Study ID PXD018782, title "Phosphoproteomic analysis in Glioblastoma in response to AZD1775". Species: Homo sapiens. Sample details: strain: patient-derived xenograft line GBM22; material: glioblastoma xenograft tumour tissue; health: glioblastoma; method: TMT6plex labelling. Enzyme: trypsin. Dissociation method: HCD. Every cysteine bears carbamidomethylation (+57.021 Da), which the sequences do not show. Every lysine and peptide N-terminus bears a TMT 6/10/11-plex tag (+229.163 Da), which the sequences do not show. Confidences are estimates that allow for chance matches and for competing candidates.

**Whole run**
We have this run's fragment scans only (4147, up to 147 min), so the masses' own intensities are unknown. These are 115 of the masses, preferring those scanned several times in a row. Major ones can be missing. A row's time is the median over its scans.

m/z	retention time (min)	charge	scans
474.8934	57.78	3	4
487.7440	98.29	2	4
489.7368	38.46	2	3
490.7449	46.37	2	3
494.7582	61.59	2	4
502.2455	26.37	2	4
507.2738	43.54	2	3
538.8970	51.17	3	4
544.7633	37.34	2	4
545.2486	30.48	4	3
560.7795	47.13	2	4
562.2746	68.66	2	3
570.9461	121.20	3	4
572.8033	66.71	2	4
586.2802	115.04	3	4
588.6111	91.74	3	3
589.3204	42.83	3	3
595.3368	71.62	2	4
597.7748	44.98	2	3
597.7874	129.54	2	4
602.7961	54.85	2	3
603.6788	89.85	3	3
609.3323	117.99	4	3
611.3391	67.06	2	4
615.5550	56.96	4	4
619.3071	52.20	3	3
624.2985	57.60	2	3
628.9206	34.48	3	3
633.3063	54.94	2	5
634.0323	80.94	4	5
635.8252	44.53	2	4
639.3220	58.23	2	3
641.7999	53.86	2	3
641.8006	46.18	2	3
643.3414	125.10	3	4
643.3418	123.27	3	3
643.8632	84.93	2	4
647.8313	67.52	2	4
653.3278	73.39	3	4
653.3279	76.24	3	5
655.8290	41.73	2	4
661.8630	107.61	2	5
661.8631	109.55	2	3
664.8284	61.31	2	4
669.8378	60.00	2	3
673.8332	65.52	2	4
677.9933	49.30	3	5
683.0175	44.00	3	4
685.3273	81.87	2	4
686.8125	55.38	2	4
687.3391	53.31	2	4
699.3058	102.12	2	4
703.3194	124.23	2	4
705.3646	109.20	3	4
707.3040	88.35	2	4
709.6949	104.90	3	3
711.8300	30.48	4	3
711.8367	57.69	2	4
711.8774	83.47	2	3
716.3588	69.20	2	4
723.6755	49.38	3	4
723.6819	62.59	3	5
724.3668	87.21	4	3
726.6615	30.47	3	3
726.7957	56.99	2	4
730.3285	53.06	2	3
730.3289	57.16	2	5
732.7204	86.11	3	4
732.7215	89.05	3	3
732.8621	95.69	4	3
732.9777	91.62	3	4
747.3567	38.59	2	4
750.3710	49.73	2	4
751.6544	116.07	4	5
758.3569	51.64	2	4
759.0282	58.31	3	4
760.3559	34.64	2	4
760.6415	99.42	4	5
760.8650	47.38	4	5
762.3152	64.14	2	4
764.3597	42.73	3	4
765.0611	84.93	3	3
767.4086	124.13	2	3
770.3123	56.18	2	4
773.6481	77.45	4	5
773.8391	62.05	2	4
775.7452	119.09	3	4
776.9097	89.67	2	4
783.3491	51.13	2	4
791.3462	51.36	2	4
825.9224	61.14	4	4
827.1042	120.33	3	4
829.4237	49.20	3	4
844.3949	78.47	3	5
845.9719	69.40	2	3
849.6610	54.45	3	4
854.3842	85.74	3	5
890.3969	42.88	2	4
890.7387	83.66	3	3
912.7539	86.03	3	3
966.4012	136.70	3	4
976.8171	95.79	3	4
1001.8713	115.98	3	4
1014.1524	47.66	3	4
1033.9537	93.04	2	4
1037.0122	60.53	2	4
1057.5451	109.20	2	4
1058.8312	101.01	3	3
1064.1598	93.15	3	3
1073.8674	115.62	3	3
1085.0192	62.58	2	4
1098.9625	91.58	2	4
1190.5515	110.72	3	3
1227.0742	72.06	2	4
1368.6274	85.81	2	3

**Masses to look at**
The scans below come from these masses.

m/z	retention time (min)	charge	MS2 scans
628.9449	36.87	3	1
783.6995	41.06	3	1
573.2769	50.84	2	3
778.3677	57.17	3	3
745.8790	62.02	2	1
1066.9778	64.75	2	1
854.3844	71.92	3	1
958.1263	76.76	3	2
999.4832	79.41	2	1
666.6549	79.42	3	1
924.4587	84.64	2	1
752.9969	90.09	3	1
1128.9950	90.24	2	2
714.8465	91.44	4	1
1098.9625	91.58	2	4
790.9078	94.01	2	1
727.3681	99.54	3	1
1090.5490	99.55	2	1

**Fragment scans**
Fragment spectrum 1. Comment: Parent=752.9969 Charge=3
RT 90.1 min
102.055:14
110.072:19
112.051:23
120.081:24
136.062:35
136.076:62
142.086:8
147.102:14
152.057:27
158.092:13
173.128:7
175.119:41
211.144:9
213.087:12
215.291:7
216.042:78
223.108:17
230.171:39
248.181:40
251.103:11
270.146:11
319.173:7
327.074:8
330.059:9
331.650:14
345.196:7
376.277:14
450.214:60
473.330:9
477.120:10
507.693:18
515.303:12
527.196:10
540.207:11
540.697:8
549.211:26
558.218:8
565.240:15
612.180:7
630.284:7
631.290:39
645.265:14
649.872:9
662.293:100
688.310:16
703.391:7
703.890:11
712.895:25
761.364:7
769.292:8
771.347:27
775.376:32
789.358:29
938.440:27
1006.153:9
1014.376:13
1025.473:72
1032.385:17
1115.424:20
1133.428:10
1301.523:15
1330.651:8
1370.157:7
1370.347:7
ID: DNGDGTY(+79.97)TVSYLPDMSGR
Est. probability: 0.99
Peak identities: 136.076 imm. Y, 158.092 y1-NH3, 175.119 y1, 211.144 internal LP, 213.087 internal PD, 216.042 imm. Y(ph), 223.108 internal SY-CO, 230.171 tag ion, 251.103 internal SY, 319.173 y3, 331.650 y6++, 345.196 b1, 450.214 y4, 565.240 y5, 631.290 b4, 645.265 y6-NH3, 662.293 y6, 688.310 b5, 761.364 a6, 771.347 b6-H2O, 775.376 y7, 789.358 b6, 938.440 y8, 1014.376 b7-H2O, 1025.473 y9, 1032.385 b7, 1115.424 b8-H2O, 1133.428 b8, 1301.523 b10-H2O

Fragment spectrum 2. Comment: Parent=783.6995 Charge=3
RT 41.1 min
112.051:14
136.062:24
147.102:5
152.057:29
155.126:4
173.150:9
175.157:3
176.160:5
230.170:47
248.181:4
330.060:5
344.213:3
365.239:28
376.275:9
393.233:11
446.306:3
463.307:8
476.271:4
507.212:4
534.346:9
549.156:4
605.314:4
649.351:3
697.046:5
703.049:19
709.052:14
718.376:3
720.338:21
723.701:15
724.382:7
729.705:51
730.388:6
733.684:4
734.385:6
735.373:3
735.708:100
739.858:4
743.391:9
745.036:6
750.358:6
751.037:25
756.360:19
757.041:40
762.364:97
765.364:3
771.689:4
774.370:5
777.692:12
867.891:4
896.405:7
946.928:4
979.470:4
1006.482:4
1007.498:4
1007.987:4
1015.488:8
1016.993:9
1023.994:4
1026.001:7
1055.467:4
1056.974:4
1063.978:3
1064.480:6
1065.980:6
ID: YM(+15.99)EDST(+79.97)YY(+79.97)KASK
Est. probability: 0.30
Not ruled out: YM(+15.99)EDST(+79.97)Y(+79.97)YKASK (prob. 0.25); YM(+15.99)EDS(+79.97)TYY(+79.97)KASK (prob. 0.15); YM(+15.99)EDS(+79.97)TY(+79.97)YKASK (prob. 0.10)
Peak identities, assuming the first: 230.170 tag ion, 365.239 a1, 376.275 y1, 393.233 b1, 446.306 y4++, 463.307 y2, 476.271 b2-CH4SO, 534.346 y3, 605.314 b3-CH4SO, 649.351 y6++, 720.338 b4-CH4SO, 734.385 y8-H3PO4++, 739.858 y7++, 751.037 parent-H3PO4+++, 762.364 parent-CH4SO+++, 774.370 y8-H2O++, 777.692 parent-H2O+++, 896.405 y10-H2O++

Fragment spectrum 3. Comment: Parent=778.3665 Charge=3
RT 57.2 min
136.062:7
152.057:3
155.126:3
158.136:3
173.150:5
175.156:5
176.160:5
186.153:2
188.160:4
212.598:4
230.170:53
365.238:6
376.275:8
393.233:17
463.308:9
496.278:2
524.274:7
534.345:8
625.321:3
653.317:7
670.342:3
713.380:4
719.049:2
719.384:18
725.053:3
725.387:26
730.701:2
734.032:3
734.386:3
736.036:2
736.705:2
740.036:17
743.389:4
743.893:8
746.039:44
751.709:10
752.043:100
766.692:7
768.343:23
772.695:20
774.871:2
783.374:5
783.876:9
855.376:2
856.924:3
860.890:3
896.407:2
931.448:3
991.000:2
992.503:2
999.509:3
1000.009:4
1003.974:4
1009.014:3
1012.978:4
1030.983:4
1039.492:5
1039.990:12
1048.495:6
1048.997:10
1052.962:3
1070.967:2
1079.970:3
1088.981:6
ID: YMEDSTY(+79.97)Y(+79.97)KASK
Est. probability: 0.40
Not ruled out: YMEDST(+79.97)Y(+79.97)YKASK (prob. 0.40); YMEDST(+79.97)YY(+79.97)KASK (prob. 0.20)
Peak identities, assuming the first: 230.170 tag ion, 365.238 a1, 376.275 y1, 393.233 b1, 463.308 y2, 496.278 a2, 524.274 b2, 534.345 y3, 625.321 a3, 653.317 b3, 768.343 b4, 772.695 parent-NH3+++, 783.374 y8++, 783.876 y8++ iso1, 855.376 b5, 896.407 y10-H2O++

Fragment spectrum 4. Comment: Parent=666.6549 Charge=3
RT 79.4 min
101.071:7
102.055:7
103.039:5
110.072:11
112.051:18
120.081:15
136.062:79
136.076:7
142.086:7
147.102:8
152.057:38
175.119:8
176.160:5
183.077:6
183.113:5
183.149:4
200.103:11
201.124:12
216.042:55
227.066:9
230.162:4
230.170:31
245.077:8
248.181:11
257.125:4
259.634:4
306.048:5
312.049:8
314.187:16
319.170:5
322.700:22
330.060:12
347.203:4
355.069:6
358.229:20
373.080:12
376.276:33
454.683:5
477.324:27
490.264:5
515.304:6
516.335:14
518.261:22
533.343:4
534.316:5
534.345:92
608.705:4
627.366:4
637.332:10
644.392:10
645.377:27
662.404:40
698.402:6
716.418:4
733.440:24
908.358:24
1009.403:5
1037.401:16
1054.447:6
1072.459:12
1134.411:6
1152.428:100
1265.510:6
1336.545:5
ID: QCFY(+79.97)EDIAQGTK
Est. probability: 0.99
Peak identities: 101.071 imm. Q, 102.055 imm. E, 120.081 imm. F, 136.076 imm. Y, 200.103 internal AQ, 216.042 imm. Y(ph), 227.066 internal ED-H2O, 230.162 y2-H2O++, 230.170 tag ion, 245.077 internal ED, 257.125 internal AQG, 322.700 y4-H2O++, 355.069 internal Y(+79.97)E-H2O, 358.229 b1, 373.080 internal Y(+79.97)E, 376.276 y1, 477.324 y2, 490.264 a2, 516.335 y3-H2O, 518.261 b2, 534.345 y3, 637.332 a3, 644.392 y4-H2O, 645.377 y4-NH3, 662.404 y4, 716.418 y5-NH3, 733.440 y5, 908.358 b4, 1009.403 a5, 1037.401 b5, 1134.411 b6-H2O, 1152.428 b6, 1265.510 b7, 1336.545 b8

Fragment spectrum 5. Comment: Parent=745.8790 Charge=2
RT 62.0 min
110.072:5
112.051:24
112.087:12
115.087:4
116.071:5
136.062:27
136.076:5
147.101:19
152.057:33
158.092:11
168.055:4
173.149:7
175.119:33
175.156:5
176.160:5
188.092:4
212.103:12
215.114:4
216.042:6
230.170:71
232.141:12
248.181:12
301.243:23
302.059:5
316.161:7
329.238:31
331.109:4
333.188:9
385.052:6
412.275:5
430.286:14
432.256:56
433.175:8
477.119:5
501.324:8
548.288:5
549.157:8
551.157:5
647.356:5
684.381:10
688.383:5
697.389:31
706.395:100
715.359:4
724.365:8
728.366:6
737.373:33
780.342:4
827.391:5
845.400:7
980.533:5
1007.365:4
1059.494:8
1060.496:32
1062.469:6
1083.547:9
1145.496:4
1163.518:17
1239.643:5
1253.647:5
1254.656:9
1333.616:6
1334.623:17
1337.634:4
ID: VTAY(+79.97)TVDVTGR
Est. probability: 0.99
Peak identities: 112.087 imm. R-NH3, 136.076 imm. Y, 158.092 y1-NH3, 175.119 y1, 215.114 y2-NH3, 216.042 imm. Y(ph), 230.170 tag ion, 232.141 y2, 301.243 a1, 316.161 y3-NH3, 329.238 b1, 333.188 y3, 412.275 b2-H2O, 430.286 b2, 432.256 y4, 501.324 b3, 827.391 b5-H2O, 845.400 b5, 1059.494 b7, 1145.496 y10-NH3

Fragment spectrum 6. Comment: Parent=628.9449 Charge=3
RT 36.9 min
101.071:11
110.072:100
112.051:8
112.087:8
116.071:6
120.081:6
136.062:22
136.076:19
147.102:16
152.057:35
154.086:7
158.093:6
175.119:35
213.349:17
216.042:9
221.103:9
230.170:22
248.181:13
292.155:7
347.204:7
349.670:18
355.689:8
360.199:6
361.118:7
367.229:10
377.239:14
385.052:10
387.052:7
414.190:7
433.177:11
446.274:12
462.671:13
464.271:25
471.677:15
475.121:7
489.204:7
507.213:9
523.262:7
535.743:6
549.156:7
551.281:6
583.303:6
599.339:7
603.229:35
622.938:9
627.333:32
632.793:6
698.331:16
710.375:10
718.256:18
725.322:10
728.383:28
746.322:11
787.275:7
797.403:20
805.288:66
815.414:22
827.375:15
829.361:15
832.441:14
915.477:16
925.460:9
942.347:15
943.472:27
ID: FSYTSQHSDY(+79.97)GQR
Est. probability: 0.99
Peak identities: 101.071 imm. Q, 110.072 imm. H, 112.087 imm. R-NH3, 120.081 imm. F, 136.076 imm. Y, 158.093 y1-NH3, 175.119 y1, 216.042 imm. Y(ph), 230.170 tag ion, 360.199 y3, 377.239 b1, 462.671 y7-H2O++, 464.271 b2, 471.677 y7++, 599.339 a3, 603.229 y4, 622.938 parent-H2O+++, 627.333 b3, 632.793 b9-H2O++, 710.375 b4-H2O, 718.256 y5, 728.383 b4, 787.275 y6-H2O, 797.403 b5-H2O, 805.288 y6, 815.414 b5, 915.477 a6, 925.460 b6-H2O, 942.347 y7, 943.472 b6

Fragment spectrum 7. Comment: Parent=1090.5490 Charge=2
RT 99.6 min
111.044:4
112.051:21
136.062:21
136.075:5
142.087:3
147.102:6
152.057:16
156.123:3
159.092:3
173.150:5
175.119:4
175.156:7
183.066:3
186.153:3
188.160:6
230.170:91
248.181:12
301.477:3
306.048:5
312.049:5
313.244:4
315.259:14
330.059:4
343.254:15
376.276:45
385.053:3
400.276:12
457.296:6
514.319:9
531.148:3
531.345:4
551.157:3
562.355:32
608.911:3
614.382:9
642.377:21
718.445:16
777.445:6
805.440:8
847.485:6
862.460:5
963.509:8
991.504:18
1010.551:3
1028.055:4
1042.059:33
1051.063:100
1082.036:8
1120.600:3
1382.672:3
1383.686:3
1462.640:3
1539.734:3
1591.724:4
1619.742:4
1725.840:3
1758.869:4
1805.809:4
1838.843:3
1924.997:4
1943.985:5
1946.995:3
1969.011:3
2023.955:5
ID: LGGGQYGEVY(+79.97)EGVWK
Est. probability: 0.99
Peak identities: 136.075 imm. Y, 159.092 imm. W, 230.170 tag ion, 315.259 a1, 343.254 b1, 376.276 y1, 400.276 b2, 457.296 b3, 514.319 b4, 562.355 y2, 614.382 a5, 642.377 b5, 718.445 y4, 777.445 a6, 805.440 b6, 847.485 y5, 862.460 b7, 963.509 a8, 991.504 b8, 1082.036 parent-NH3++, 1462.640 b11

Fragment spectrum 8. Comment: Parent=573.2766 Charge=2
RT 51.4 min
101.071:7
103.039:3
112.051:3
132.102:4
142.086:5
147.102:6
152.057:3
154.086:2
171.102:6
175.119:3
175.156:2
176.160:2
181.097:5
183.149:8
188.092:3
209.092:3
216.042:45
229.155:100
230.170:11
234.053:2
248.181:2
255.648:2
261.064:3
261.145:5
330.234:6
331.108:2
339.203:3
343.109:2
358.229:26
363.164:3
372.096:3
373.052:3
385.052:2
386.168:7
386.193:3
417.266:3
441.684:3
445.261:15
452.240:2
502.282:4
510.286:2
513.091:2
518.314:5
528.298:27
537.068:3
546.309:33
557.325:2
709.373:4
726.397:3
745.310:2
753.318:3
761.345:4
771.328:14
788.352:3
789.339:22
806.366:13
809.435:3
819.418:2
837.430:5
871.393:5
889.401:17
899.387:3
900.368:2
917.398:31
ID: QSTYM(+15.99)DR
Est. probability: 0.98
Peak identities: 101.071 imm. Q, 175.119 y1, 230.170 tag ion, 330.234 a1, 358.229 b1, 417.266 a2, 445.261 b2, 518.314 a3, 528.298 b3-H2O, 546.309 b3, 709.373 b4

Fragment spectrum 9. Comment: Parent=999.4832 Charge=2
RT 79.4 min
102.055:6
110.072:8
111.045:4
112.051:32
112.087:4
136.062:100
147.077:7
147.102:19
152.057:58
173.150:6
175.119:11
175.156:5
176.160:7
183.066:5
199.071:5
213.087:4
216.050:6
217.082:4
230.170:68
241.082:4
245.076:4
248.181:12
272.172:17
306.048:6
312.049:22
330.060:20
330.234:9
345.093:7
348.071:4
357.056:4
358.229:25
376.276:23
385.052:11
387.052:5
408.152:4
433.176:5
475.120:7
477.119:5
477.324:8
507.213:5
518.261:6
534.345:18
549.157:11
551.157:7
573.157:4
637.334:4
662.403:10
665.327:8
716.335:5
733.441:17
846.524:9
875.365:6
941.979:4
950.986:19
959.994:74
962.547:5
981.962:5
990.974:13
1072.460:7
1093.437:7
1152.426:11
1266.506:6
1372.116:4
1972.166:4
The same neutral mass as scan 4, in a different charge state and at about the same time. Recurring here: that scan's b1, b2, b6, y1, y2, y3, y4 and y5.
ID: QCFY(+79.97)EDIAQGTK
Est. probability: 0.99
Peak identities: 102.055 imm. E, 230.170 tag ion, 330.234 a1, 358.229 b1, 376.276 y1, 477.324 y2, 518.261 b2, 534.345 y3, 637.334 a3, 662.403 y4, 665.327 b3, 733.441 y5, 846.524 y6, 1152.426 b6

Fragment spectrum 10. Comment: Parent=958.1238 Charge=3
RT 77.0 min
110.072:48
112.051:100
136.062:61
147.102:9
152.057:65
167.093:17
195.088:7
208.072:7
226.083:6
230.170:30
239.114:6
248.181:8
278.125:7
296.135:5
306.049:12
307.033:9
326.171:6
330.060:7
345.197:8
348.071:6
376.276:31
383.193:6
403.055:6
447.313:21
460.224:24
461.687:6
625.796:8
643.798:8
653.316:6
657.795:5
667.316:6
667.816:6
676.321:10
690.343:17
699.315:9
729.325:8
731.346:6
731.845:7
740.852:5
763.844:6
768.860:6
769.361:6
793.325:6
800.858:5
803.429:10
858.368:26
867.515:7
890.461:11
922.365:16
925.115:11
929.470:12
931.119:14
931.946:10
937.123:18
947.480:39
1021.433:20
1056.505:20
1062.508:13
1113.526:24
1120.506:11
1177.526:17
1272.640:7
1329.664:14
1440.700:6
ID: DDGM(+15.99)EEVVGHTQGPLDGSLY(+79.97)AK
Est. probability: 0.99
Peak identities: 110.072 imm. H, 230.170 tag ion, 278.125 internal GHT-H2O, 296.135 internal GHT, 326.171 internal PLD, 345.197 b1, 376.276 y1, 383.193 internal GPLD, 447.313 y2, 460.224 b2, 657.795 b10++, 690.343 y3, 699.315 b11-H2O++, 729.325 b5-CH4SO, 793.325 b5, 800.858 b13++, 803.429 y4, 858.368 b6-CH4SO, 890.461 y5, 922.365 b6, 929.470 y6-H2O, 947.480 y6, 1021.433 b7, 1056.505 b8-CH4SO, 1062.508 y7, 1113.526 b9-CH4SO, 1120.506 b8, 1177.526 b9, 1272.640 y9, 1329.664 y10, 1440.700 y11-NH3

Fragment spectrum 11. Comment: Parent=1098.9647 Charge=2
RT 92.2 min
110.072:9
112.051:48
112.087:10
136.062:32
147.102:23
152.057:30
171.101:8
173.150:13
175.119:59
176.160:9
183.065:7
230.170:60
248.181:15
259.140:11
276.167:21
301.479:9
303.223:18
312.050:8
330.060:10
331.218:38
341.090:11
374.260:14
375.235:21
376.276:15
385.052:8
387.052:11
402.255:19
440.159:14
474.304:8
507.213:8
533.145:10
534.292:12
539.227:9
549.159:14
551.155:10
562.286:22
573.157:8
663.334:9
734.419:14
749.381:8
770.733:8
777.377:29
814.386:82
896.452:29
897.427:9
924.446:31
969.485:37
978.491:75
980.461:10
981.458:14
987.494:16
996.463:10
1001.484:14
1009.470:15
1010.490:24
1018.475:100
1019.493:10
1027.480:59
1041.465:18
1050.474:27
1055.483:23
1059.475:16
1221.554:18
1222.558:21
ID: TACTNFMM(+15.99)T(+79.97)PY(+79.97)VVTR
Est. probability: 0.95
Not ruled out: TACTNFM(+15.99)MT(+79.97)PY(+79.97)VVTR (prob. 0.05)
Peak identities, assuming the first: 112.087 imm. R-NH3, 175.119 y1, 230.170 tag ion, 259.140 y2-NH3, 276.167 y2, 303.223 a1, 331.218 b1, 374.260 a2, 375.235 y3, 402.255 b2, 440.159 internal PY(+79.97)V, 474.304 y4, 534.292 a3, 539.227 internal PY(+79.97)VV, 562.286 b3, 663.334 b4, 749.381 a5, 777.377 b5, 814.386 y6, 896.452 a6, 897.427 y7-H3PO4, 924.446 b6, 1055.483 b7

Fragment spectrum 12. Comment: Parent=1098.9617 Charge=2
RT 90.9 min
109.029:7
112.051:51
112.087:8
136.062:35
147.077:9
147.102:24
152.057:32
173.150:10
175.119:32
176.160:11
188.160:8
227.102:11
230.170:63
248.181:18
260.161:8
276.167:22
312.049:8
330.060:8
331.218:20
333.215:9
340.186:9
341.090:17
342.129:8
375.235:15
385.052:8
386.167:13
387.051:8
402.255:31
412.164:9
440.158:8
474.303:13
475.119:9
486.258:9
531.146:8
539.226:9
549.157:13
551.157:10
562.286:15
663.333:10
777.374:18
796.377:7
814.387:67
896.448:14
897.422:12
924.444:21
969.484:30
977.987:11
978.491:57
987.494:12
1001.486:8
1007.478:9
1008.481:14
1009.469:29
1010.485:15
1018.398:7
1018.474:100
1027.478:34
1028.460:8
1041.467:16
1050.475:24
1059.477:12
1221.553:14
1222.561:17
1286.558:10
The same precursor as scan 11. A modification may sit on another residue here, which would move the fragments between the two sites. Shared peaks include scan 11's b4, b5, b6, y1, y2, y3, y4 and y6.
ID: TACTNFM(+15.99)MT(+79.97)PY(+79.97)VVTR
Est. probability: 0.90
Not ruled out: TACTNFMM(+15.99)T(+79.97)PY(+79.97)VVTR (prob. 0.05)
Peak identities, assuming the first: 112.087 imm. R-NH3, 175.119 y1, 230.170 tag ion, 276.167 y2, 331.218 b1, 375.235 y3, 402.255 b2, 440.158 internal PY(+79.97)V, 474.303 y4, 539.226 internal PY(+79.97)VV, 562.286 b3, 663.333 b4, 777.374 b5, 796.377 y6-H2O, 814.387 y6, 896.448 a6, 897.422 y7-H3PO4, 924.444 b6, 1007.478 b7-CH4SO, 1028.460 y8-H3PO4

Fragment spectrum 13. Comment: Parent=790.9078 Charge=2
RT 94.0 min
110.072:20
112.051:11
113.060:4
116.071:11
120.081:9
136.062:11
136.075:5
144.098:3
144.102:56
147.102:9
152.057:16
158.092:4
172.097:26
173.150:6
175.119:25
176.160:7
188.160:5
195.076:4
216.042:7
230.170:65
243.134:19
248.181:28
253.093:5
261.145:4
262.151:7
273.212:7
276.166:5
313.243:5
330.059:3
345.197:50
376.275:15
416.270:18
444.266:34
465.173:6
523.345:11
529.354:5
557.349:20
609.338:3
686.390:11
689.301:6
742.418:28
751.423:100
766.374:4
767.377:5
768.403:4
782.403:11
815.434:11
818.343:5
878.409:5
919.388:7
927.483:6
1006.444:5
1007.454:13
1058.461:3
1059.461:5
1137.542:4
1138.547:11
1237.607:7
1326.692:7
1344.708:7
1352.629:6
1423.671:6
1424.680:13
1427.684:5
ID: DVIEEY(+79.97)FK
Est. probability: 0.99
Peak identities: 120.081 imm. F, 136.075 imm. Y, 216.042 imm. Y(ph), 230.170 tag ion, 345.197 b1, 376.275 y1, 416.270 a2, 444.266 b2, 523.345 y2, 529.354 a3, 557.349 b3, 686.390 b4, 766.374 y3, 815.434 b5, 1006.444 y5-H2O, 1058.461 b6, 1137.542 y6

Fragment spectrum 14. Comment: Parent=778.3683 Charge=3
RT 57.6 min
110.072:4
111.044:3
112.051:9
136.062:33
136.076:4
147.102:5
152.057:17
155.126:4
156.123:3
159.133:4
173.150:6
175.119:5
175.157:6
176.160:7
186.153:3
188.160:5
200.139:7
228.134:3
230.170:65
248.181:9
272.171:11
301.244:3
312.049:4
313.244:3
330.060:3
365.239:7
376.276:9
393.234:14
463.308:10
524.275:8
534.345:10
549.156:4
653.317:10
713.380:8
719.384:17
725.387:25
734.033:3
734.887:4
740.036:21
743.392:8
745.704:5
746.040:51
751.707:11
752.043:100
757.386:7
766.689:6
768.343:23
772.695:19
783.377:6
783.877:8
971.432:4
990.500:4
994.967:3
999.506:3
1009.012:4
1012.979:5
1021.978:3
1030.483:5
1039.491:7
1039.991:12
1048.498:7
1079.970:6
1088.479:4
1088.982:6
ID: YMEDSTY(+79.97)Y(+79.97)KASK
Est. probability: 0.80
Not ruled out: YMEDST(+79.97)Y(+79.97)YKASK (prob. 0.05)
Peak identities, assuming the first: 136.076 imm. Y, 230.170 tag ion, 365.239 a1, 376.276 y1, 393.234 b1, 463.308 y2, 524.275 b2, 534.345 y3, 653.317 b3, 745.704 parent-H3PO4+++, 768.343 b4, 772.695 parent-NH3+++, 783.377 y8++, 783.877 y8++ iso1

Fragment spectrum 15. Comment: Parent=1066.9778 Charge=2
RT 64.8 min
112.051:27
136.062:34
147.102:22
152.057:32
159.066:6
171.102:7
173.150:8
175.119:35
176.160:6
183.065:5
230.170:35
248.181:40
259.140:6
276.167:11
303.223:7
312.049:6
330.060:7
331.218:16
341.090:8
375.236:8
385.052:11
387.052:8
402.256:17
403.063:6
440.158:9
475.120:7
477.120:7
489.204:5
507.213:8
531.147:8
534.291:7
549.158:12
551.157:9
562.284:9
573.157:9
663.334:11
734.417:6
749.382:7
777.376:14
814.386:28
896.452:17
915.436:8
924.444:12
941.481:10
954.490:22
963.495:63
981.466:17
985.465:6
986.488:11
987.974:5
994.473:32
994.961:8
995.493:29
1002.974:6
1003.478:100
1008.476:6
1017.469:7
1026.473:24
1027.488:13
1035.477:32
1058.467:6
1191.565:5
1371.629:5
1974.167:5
Against scan 12, this peptide measures about 63.97 Da lighter. The peaks in common include scan 12's b3, b4, b5, b6, y1, y2, y3 and y6.
ID: TACTNFM(+15.99)M(+15.99)TPY(+79.97)VVTR
Est. probability: 0.95
Not ruled out: TACTNFM(+15.99)M(+15.99)T(+79.97)PYVVTR (prob. 0.05)
Peak identities, assuming the first: 175.119 y1, 230.170 tag ion, 259.140 y2-NH3, 276.167 y2, 303.223 a1, 331.218 b1, 375.236 y3, 402.256 b2, 534.291 a3, 562.284 b3, 663.334 b4, 749.382 a5, 777.376 b5, 814.386 y6, 896.452 a6, 915.436 y7, 924.444 b6, 1058.467 parent-NH3++

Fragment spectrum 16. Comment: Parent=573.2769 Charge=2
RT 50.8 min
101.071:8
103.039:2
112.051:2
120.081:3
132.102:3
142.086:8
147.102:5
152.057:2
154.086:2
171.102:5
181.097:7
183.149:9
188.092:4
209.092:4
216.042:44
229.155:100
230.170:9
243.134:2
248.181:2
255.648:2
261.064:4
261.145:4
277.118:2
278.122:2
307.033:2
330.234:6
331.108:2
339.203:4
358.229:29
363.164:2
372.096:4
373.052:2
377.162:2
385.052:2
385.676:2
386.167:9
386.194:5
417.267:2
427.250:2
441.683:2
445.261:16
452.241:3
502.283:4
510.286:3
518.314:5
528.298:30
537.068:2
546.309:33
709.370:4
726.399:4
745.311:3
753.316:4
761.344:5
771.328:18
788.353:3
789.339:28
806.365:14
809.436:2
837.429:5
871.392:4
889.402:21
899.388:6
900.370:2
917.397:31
Same precursor as scan 8. The peaks in common include that scan's b1, b2, b3 and b4.
ID: QSTYM(+15.99)DR
Est. probability: 0.90
Peak identities: 101.071 imm. Q, 230.170 tag ion, 330.234 a1, 358.229 b1, 417.267 a2, 427.250 b2-H2O, 445.261 b2, 518.314 a3, 528.298 b3-H2O, 546.309 b3, 709.370 b4

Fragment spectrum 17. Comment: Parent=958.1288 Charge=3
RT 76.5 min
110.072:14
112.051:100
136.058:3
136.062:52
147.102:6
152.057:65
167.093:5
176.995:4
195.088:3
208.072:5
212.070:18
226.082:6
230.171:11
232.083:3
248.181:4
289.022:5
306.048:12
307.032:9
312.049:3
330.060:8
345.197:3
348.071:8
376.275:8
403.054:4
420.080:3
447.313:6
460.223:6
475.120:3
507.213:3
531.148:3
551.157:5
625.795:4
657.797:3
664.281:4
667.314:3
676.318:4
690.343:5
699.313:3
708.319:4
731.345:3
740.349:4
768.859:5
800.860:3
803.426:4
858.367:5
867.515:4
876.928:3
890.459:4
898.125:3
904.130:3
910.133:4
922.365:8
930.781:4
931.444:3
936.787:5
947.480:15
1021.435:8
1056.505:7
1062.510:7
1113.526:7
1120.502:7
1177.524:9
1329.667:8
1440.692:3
The same precursor as scan 10. Recurring here: scan 10's y1, y2, y3, y4, y5, y6, y7 and y10.
ID: DDGM(+15.99)EEVVGHTQGPLDGSLY(+79.97)AK
Est. probability: 0.90
Peak identities: 110.072 imm. H, 230.171 tag ion, 345.197 b1, 376.275 y1, 447.313 y2, 460.223 b2, 657.797 b10++, 664.281 b4, 690.343 y3, 699.313 b11-H2O++, 708.319 b11++, 800.860 b13++, 803.426 y4, 858.367 b6-CH4SO, 876.928 y14++, 890.459 y5, 922.365 b6, 936.787 parent-CH4SO+++, 947.480 y6, 1021.435 b7, 1056.505 b8-CH4SO, 1062.510 y7, 1113.526 b9-CH4SO, 1120.502 b8, 1177.524 b9, 1329.667 y10, 1440.692 y11-NH3

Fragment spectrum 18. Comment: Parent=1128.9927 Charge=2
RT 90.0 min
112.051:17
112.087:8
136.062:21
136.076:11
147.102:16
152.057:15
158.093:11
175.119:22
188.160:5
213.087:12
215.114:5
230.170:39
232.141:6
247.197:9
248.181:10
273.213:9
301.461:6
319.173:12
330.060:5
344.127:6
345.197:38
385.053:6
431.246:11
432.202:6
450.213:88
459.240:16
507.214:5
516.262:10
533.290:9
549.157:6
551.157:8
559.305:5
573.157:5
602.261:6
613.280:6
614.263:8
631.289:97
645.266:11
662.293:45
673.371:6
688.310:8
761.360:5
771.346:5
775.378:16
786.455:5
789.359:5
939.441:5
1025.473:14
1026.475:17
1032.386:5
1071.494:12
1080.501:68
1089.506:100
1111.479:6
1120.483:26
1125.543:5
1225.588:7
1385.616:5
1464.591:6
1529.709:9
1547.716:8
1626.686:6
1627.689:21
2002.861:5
The same neutral mass as scan 1, at another charge and at about the same time. The peaks in common include that scan's b6, b7, y1, y3, y4, y6, y7 and y9.
ID: DNGDGTY(+79.97)TVSYLPDMSGR
Est. probability: 0.99
Peak identities: 112.087 imm. R-NH3, 136.076 imm. Y, 158.093 y1-NH3, 175.119 y1, 213.087 internal PD, 215.114 y2-NH3, 230.170 tag ion, 232.141 y2, 319.173 y3, 344.127 internal PDM, 345.197 b1, 431.246 a2, 432.202 y4-H2O, 450.213 y4, 459.240 b2, 516.262 b3, 613.280 b4-H2O, 614.263 b4-NH3, 631.289 b4, 645.266 y6-NH3, 662.293 y6, 688.310 b5, 761.360 a6, 771.346 b6-H2O, 775.378 y7, 789.359 b6, 1025.473 y9, 1026.475 y9 iso1, 1032.386 b7, 1120.483 parent-NH3++, 1225.588 y11, 1464.591 b11-H2O, 1626.686 y14

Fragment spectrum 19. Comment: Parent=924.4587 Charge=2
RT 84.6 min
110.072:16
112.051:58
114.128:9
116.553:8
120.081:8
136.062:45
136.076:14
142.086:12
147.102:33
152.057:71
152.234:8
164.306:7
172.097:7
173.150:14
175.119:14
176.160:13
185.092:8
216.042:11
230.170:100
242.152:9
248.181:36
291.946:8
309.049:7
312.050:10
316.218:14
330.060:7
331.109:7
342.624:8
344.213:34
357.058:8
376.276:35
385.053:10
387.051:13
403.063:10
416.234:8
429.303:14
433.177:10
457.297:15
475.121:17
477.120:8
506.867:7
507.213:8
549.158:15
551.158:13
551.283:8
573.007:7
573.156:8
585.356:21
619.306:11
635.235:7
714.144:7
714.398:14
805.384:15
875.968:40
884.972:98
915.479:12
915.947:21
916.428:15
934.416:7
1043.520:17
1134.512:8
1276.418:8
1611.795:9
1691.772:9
ID: NLQEAEEWY(+79.97)K
Est. probability: 0.99
Peak identities: 136.076 imm. Y, 216.042 imm. Y(ph), 230.170 tag ion, 316.218 a1, 344.213 b1, 376.276 y1, 429.303 a2, 457.297 b2, 585.356 b3, 619.306 y2, 714.398 b4, 805.384 y3, 915.947 parent-NH3++, 1043.520 b7, 1134.512 y6

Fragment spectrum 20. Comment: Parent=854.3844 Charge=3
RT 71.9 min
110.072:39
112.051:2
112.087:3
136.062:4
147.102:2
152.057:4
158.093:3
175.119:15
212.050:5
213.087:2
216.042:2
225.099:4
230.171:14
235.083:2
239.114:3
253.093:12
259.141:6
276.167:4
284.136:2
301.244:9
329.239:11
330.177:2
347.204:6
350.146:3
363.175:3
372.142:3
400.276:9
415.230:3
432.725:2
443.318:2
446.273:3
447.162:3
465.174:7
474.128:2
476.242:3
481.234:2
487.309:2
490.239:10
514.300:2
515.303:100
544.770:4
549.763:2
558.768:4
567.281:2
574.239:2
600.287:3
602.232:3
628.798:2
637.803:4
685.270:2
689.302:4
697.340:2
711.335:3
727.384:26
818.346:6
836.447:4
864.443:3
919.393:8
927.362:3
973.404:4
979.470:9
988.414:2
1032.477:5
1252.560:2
ID: IADPEHDHT(+79.97)GFLTEY(+79.97)VATR
Est. probability: 0.90
Peak identities: 110.072 imm. H, 112.087 imm. R-NH3, 158.093 y1-NH3, 175.119 y1, 216.042 imm. Y(ph), 230.171 tag ion, 259.141 y2-NH3, 276.167 y2, 330.177 y3-NH3, 347.204 y3, 446.273 y4, 474.128 internal TEY(+79.97), 689.302 y5, 818.346 y6, 919.393 y7, 1032.477 y8

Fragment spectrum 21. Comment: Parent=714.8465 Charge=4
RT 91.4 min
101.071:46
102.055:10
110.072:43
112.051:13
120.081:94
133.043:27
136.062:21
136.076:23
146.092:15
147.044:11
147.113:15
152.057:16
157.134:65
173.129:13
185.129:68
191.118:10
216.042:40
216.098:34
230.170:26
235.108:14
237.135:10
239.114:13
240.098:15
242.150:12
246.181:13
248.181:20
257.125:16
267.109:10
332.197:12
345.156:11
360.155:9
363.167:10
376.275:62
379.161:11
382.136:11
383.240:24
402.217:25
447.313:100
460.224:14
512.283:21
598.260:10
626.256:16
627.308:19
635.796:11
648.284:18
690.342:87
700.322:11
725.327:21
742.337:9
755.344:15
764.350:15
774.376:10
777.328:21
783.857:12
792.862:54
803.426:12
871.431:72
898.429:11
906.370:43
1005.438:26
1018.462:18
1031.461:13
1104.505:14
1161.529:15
Against scan 10, the neutral mass is about 15.99 Da lighter. The peaks in common include scan 10's b2, y1, y2, y3 and y4. Shifted by that mass: that scan's b5 to 777.328, b6 to 906.370, b7 to 1005.438, b8 to 1104.505, b9 to 1161.529.
ID: DDGMEEVVGHTQGPLDGSLY(+79.97)AK
Est. probability: 0.99
Peak identities: 101.071 imm. Q, 102.055 imm. E, 110.072 imm. H, 136.076 imm. Y, 216.042 imm. Y(ph), 230.170 tag ion, 376.275 y1, 402.217 y4++, 447.313 y2, 460.224 b2, 648.284 b4, 690.342 y3, 700.322 b11++, 755.344 b12-H2O++, 764.350 b12++, 777.328 b5, 783.857 b13-H2O++, 792.862 b13++, 803.426 y4, 906.370 b6, 1005.438 b7, 1018.462 b18-H2O++, 1104.505 b8, 1161.529 b9

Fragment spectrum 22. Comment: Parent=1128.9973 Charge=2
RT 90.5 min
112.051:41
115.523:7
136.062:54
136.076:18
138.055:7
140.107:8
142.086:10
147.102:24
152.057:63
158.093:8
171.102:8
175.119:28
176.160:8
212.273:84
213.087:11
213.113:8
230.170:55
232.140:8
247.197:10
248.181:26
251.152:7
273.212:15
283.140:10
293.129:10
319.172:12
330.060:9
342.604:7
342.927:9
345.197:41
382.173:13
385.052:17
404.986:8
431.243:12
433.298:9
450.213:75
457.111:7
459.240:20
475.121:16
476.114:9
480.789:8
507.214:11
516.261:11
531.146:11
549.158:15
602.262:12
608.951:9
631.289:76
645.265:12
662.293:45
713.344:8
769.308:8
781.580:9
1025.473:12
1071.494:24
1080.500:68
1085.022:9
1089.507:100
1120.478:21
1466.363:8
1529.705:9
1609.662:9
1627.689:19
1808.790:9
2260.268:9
Same precursor as scan 18 and at about the same time. Shared peaks include scan 18's b3, b4, y1, y2, y3, y4, y6 and y9.
ID: DNGDGTY(+79.97)TVSYLPDMSGR
Est. probability: 0.75
Not ruled out: DNGDGT(+79.97)YTVSYLPDMSGR (prob. 0.10)
Peak identities, assuming the first: 136.076 imm. Y, 158.093 y1-NH3, 175.119 y1, 230.170 tag ion, 232.140 y2, 319.172 y3, 345.197 b1, 431.243 a2, 450.213 y4, 459.240 b2, 516.261 b3, 631.289 b4, 645.265 y6-NH3, 662.293 y6, 1025.473 y9, 1120.478 parent-NH3++, 1609.662 y14-NH3

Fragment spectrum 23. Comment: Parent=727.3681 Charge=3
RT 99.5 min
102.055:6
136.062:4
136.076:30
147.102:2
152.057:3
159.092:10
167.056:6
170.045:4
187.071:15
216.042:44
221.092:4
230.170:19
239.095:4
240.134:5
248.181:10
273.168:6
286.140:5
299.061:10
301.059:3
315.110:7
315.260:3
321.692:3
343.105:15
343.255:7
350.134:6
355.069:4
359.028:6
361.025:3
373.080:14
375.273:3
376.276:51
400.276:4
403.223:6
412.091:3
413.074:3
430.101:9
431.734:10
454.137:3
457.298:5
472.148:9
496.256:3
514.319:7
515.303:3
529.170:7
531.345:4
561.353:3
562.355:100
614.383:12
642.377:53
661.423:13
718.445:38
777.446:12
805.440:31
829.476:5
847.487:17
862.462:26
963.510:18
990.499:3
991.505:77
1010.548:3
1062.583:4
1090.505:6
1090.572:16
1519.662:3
The same neutral mass as scan 7, at another charge and at about the same time. Recurring here: that scan's b5, b6, b7, b8, y1, y2, y4 and y5.
ID: LGGGQYGEVY(+79.97)EGVWK
Est. probability: 0.99
Peak identities: 102.055 imm. E, 136.076 imm. Y, 159.092 imm. W, 187.071 internal GE, 216.042 imm. Y(ph), 221.092 internal YG, 230.170 tag ion, 273.168 y2-NH3++, 286.140 internal GEV, 315.110 internal VY(+79.97)-CO, 315.260 a1, 343.105 internal VY(+79.97), 343.255 b1, 350.134 internal YGE, 355.069 internal Y(+79.97)E-H2O, 373.080 internal Y(+79.97)E, 376.276 y1, 400.276 b2, 412.091 internal Y(+79.97)EG-H2O, 430.101 internal Y(+79.97)EG, 454.137 internal EVY(+79.97)-H2O, 457.298 b3, 472.148 internal EVY(+79.97), 514.319 b4, 529.170 internal GEVY(+79.97), 562.355 y2, 614.383 a5, 642.377 b5, 661.423 y3, 718.445 y4, 777.446 a6, 805.440 b6, 829.476 y5-H2O, 847.487 y5, 862.462 b7, 963.510 a8, 991.505 b8, 1062.583 a9, 1090.572 b9, 1519.662 b12

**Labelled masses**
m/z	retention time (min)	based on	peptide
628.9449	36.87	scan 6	FSYTSQHSDY(+79.97)GQR
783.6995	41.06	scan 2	YM(+15.99)EDST(+79.97)YY(+79.97)KASK (site uncertain)
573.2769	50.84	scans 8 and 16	QSTYM(+15.99)DR
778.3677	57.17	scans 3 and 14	YMEDSTY(+79.97)Y(+79.97)KASK (site uncertain)
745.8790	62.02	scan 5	VTAY(+79.97)TVDVTGR
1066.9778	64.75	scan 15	TACTNFM(+15.99)M(+15.99)TPY(+79.97)VVTR (site uncertain)
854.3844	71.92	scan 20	IADPEHDHT(+79.97)GFLTEY(+79.97)VATR
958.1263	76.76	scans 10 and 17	DDGM(+15.99)EEVVGHTQGPLDGSLY(+79.97)AK
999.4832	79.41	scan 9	QCFY(+79.97)EDIAQGTK
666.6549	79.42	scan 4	QCFY(+79.97)EDIAQGTK
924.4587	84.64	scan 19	NLQEAEEWY(+79.97)K
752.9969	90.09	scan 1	DNGDGTY(+79.97)TVSYLPDMSGR
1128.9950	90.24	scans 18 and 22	DNGDGTY(+79.97)TVSYLPDMSGR
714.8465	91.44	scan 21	DDGMEEVVGHTQGPLDGSLY(+79.97)AK
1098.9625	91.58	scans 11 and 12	TACTNFMM(+15.99)T(+79.97)PY(+79.97)VVTR (site uncertain)
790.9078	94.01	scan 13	DVIEEY(+79.97)FK
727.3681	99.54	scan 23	LGGGQYGEVY(+79.97)EGVWK
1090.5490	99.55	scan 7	LGGGQYGEVY(+79.97)EGVWK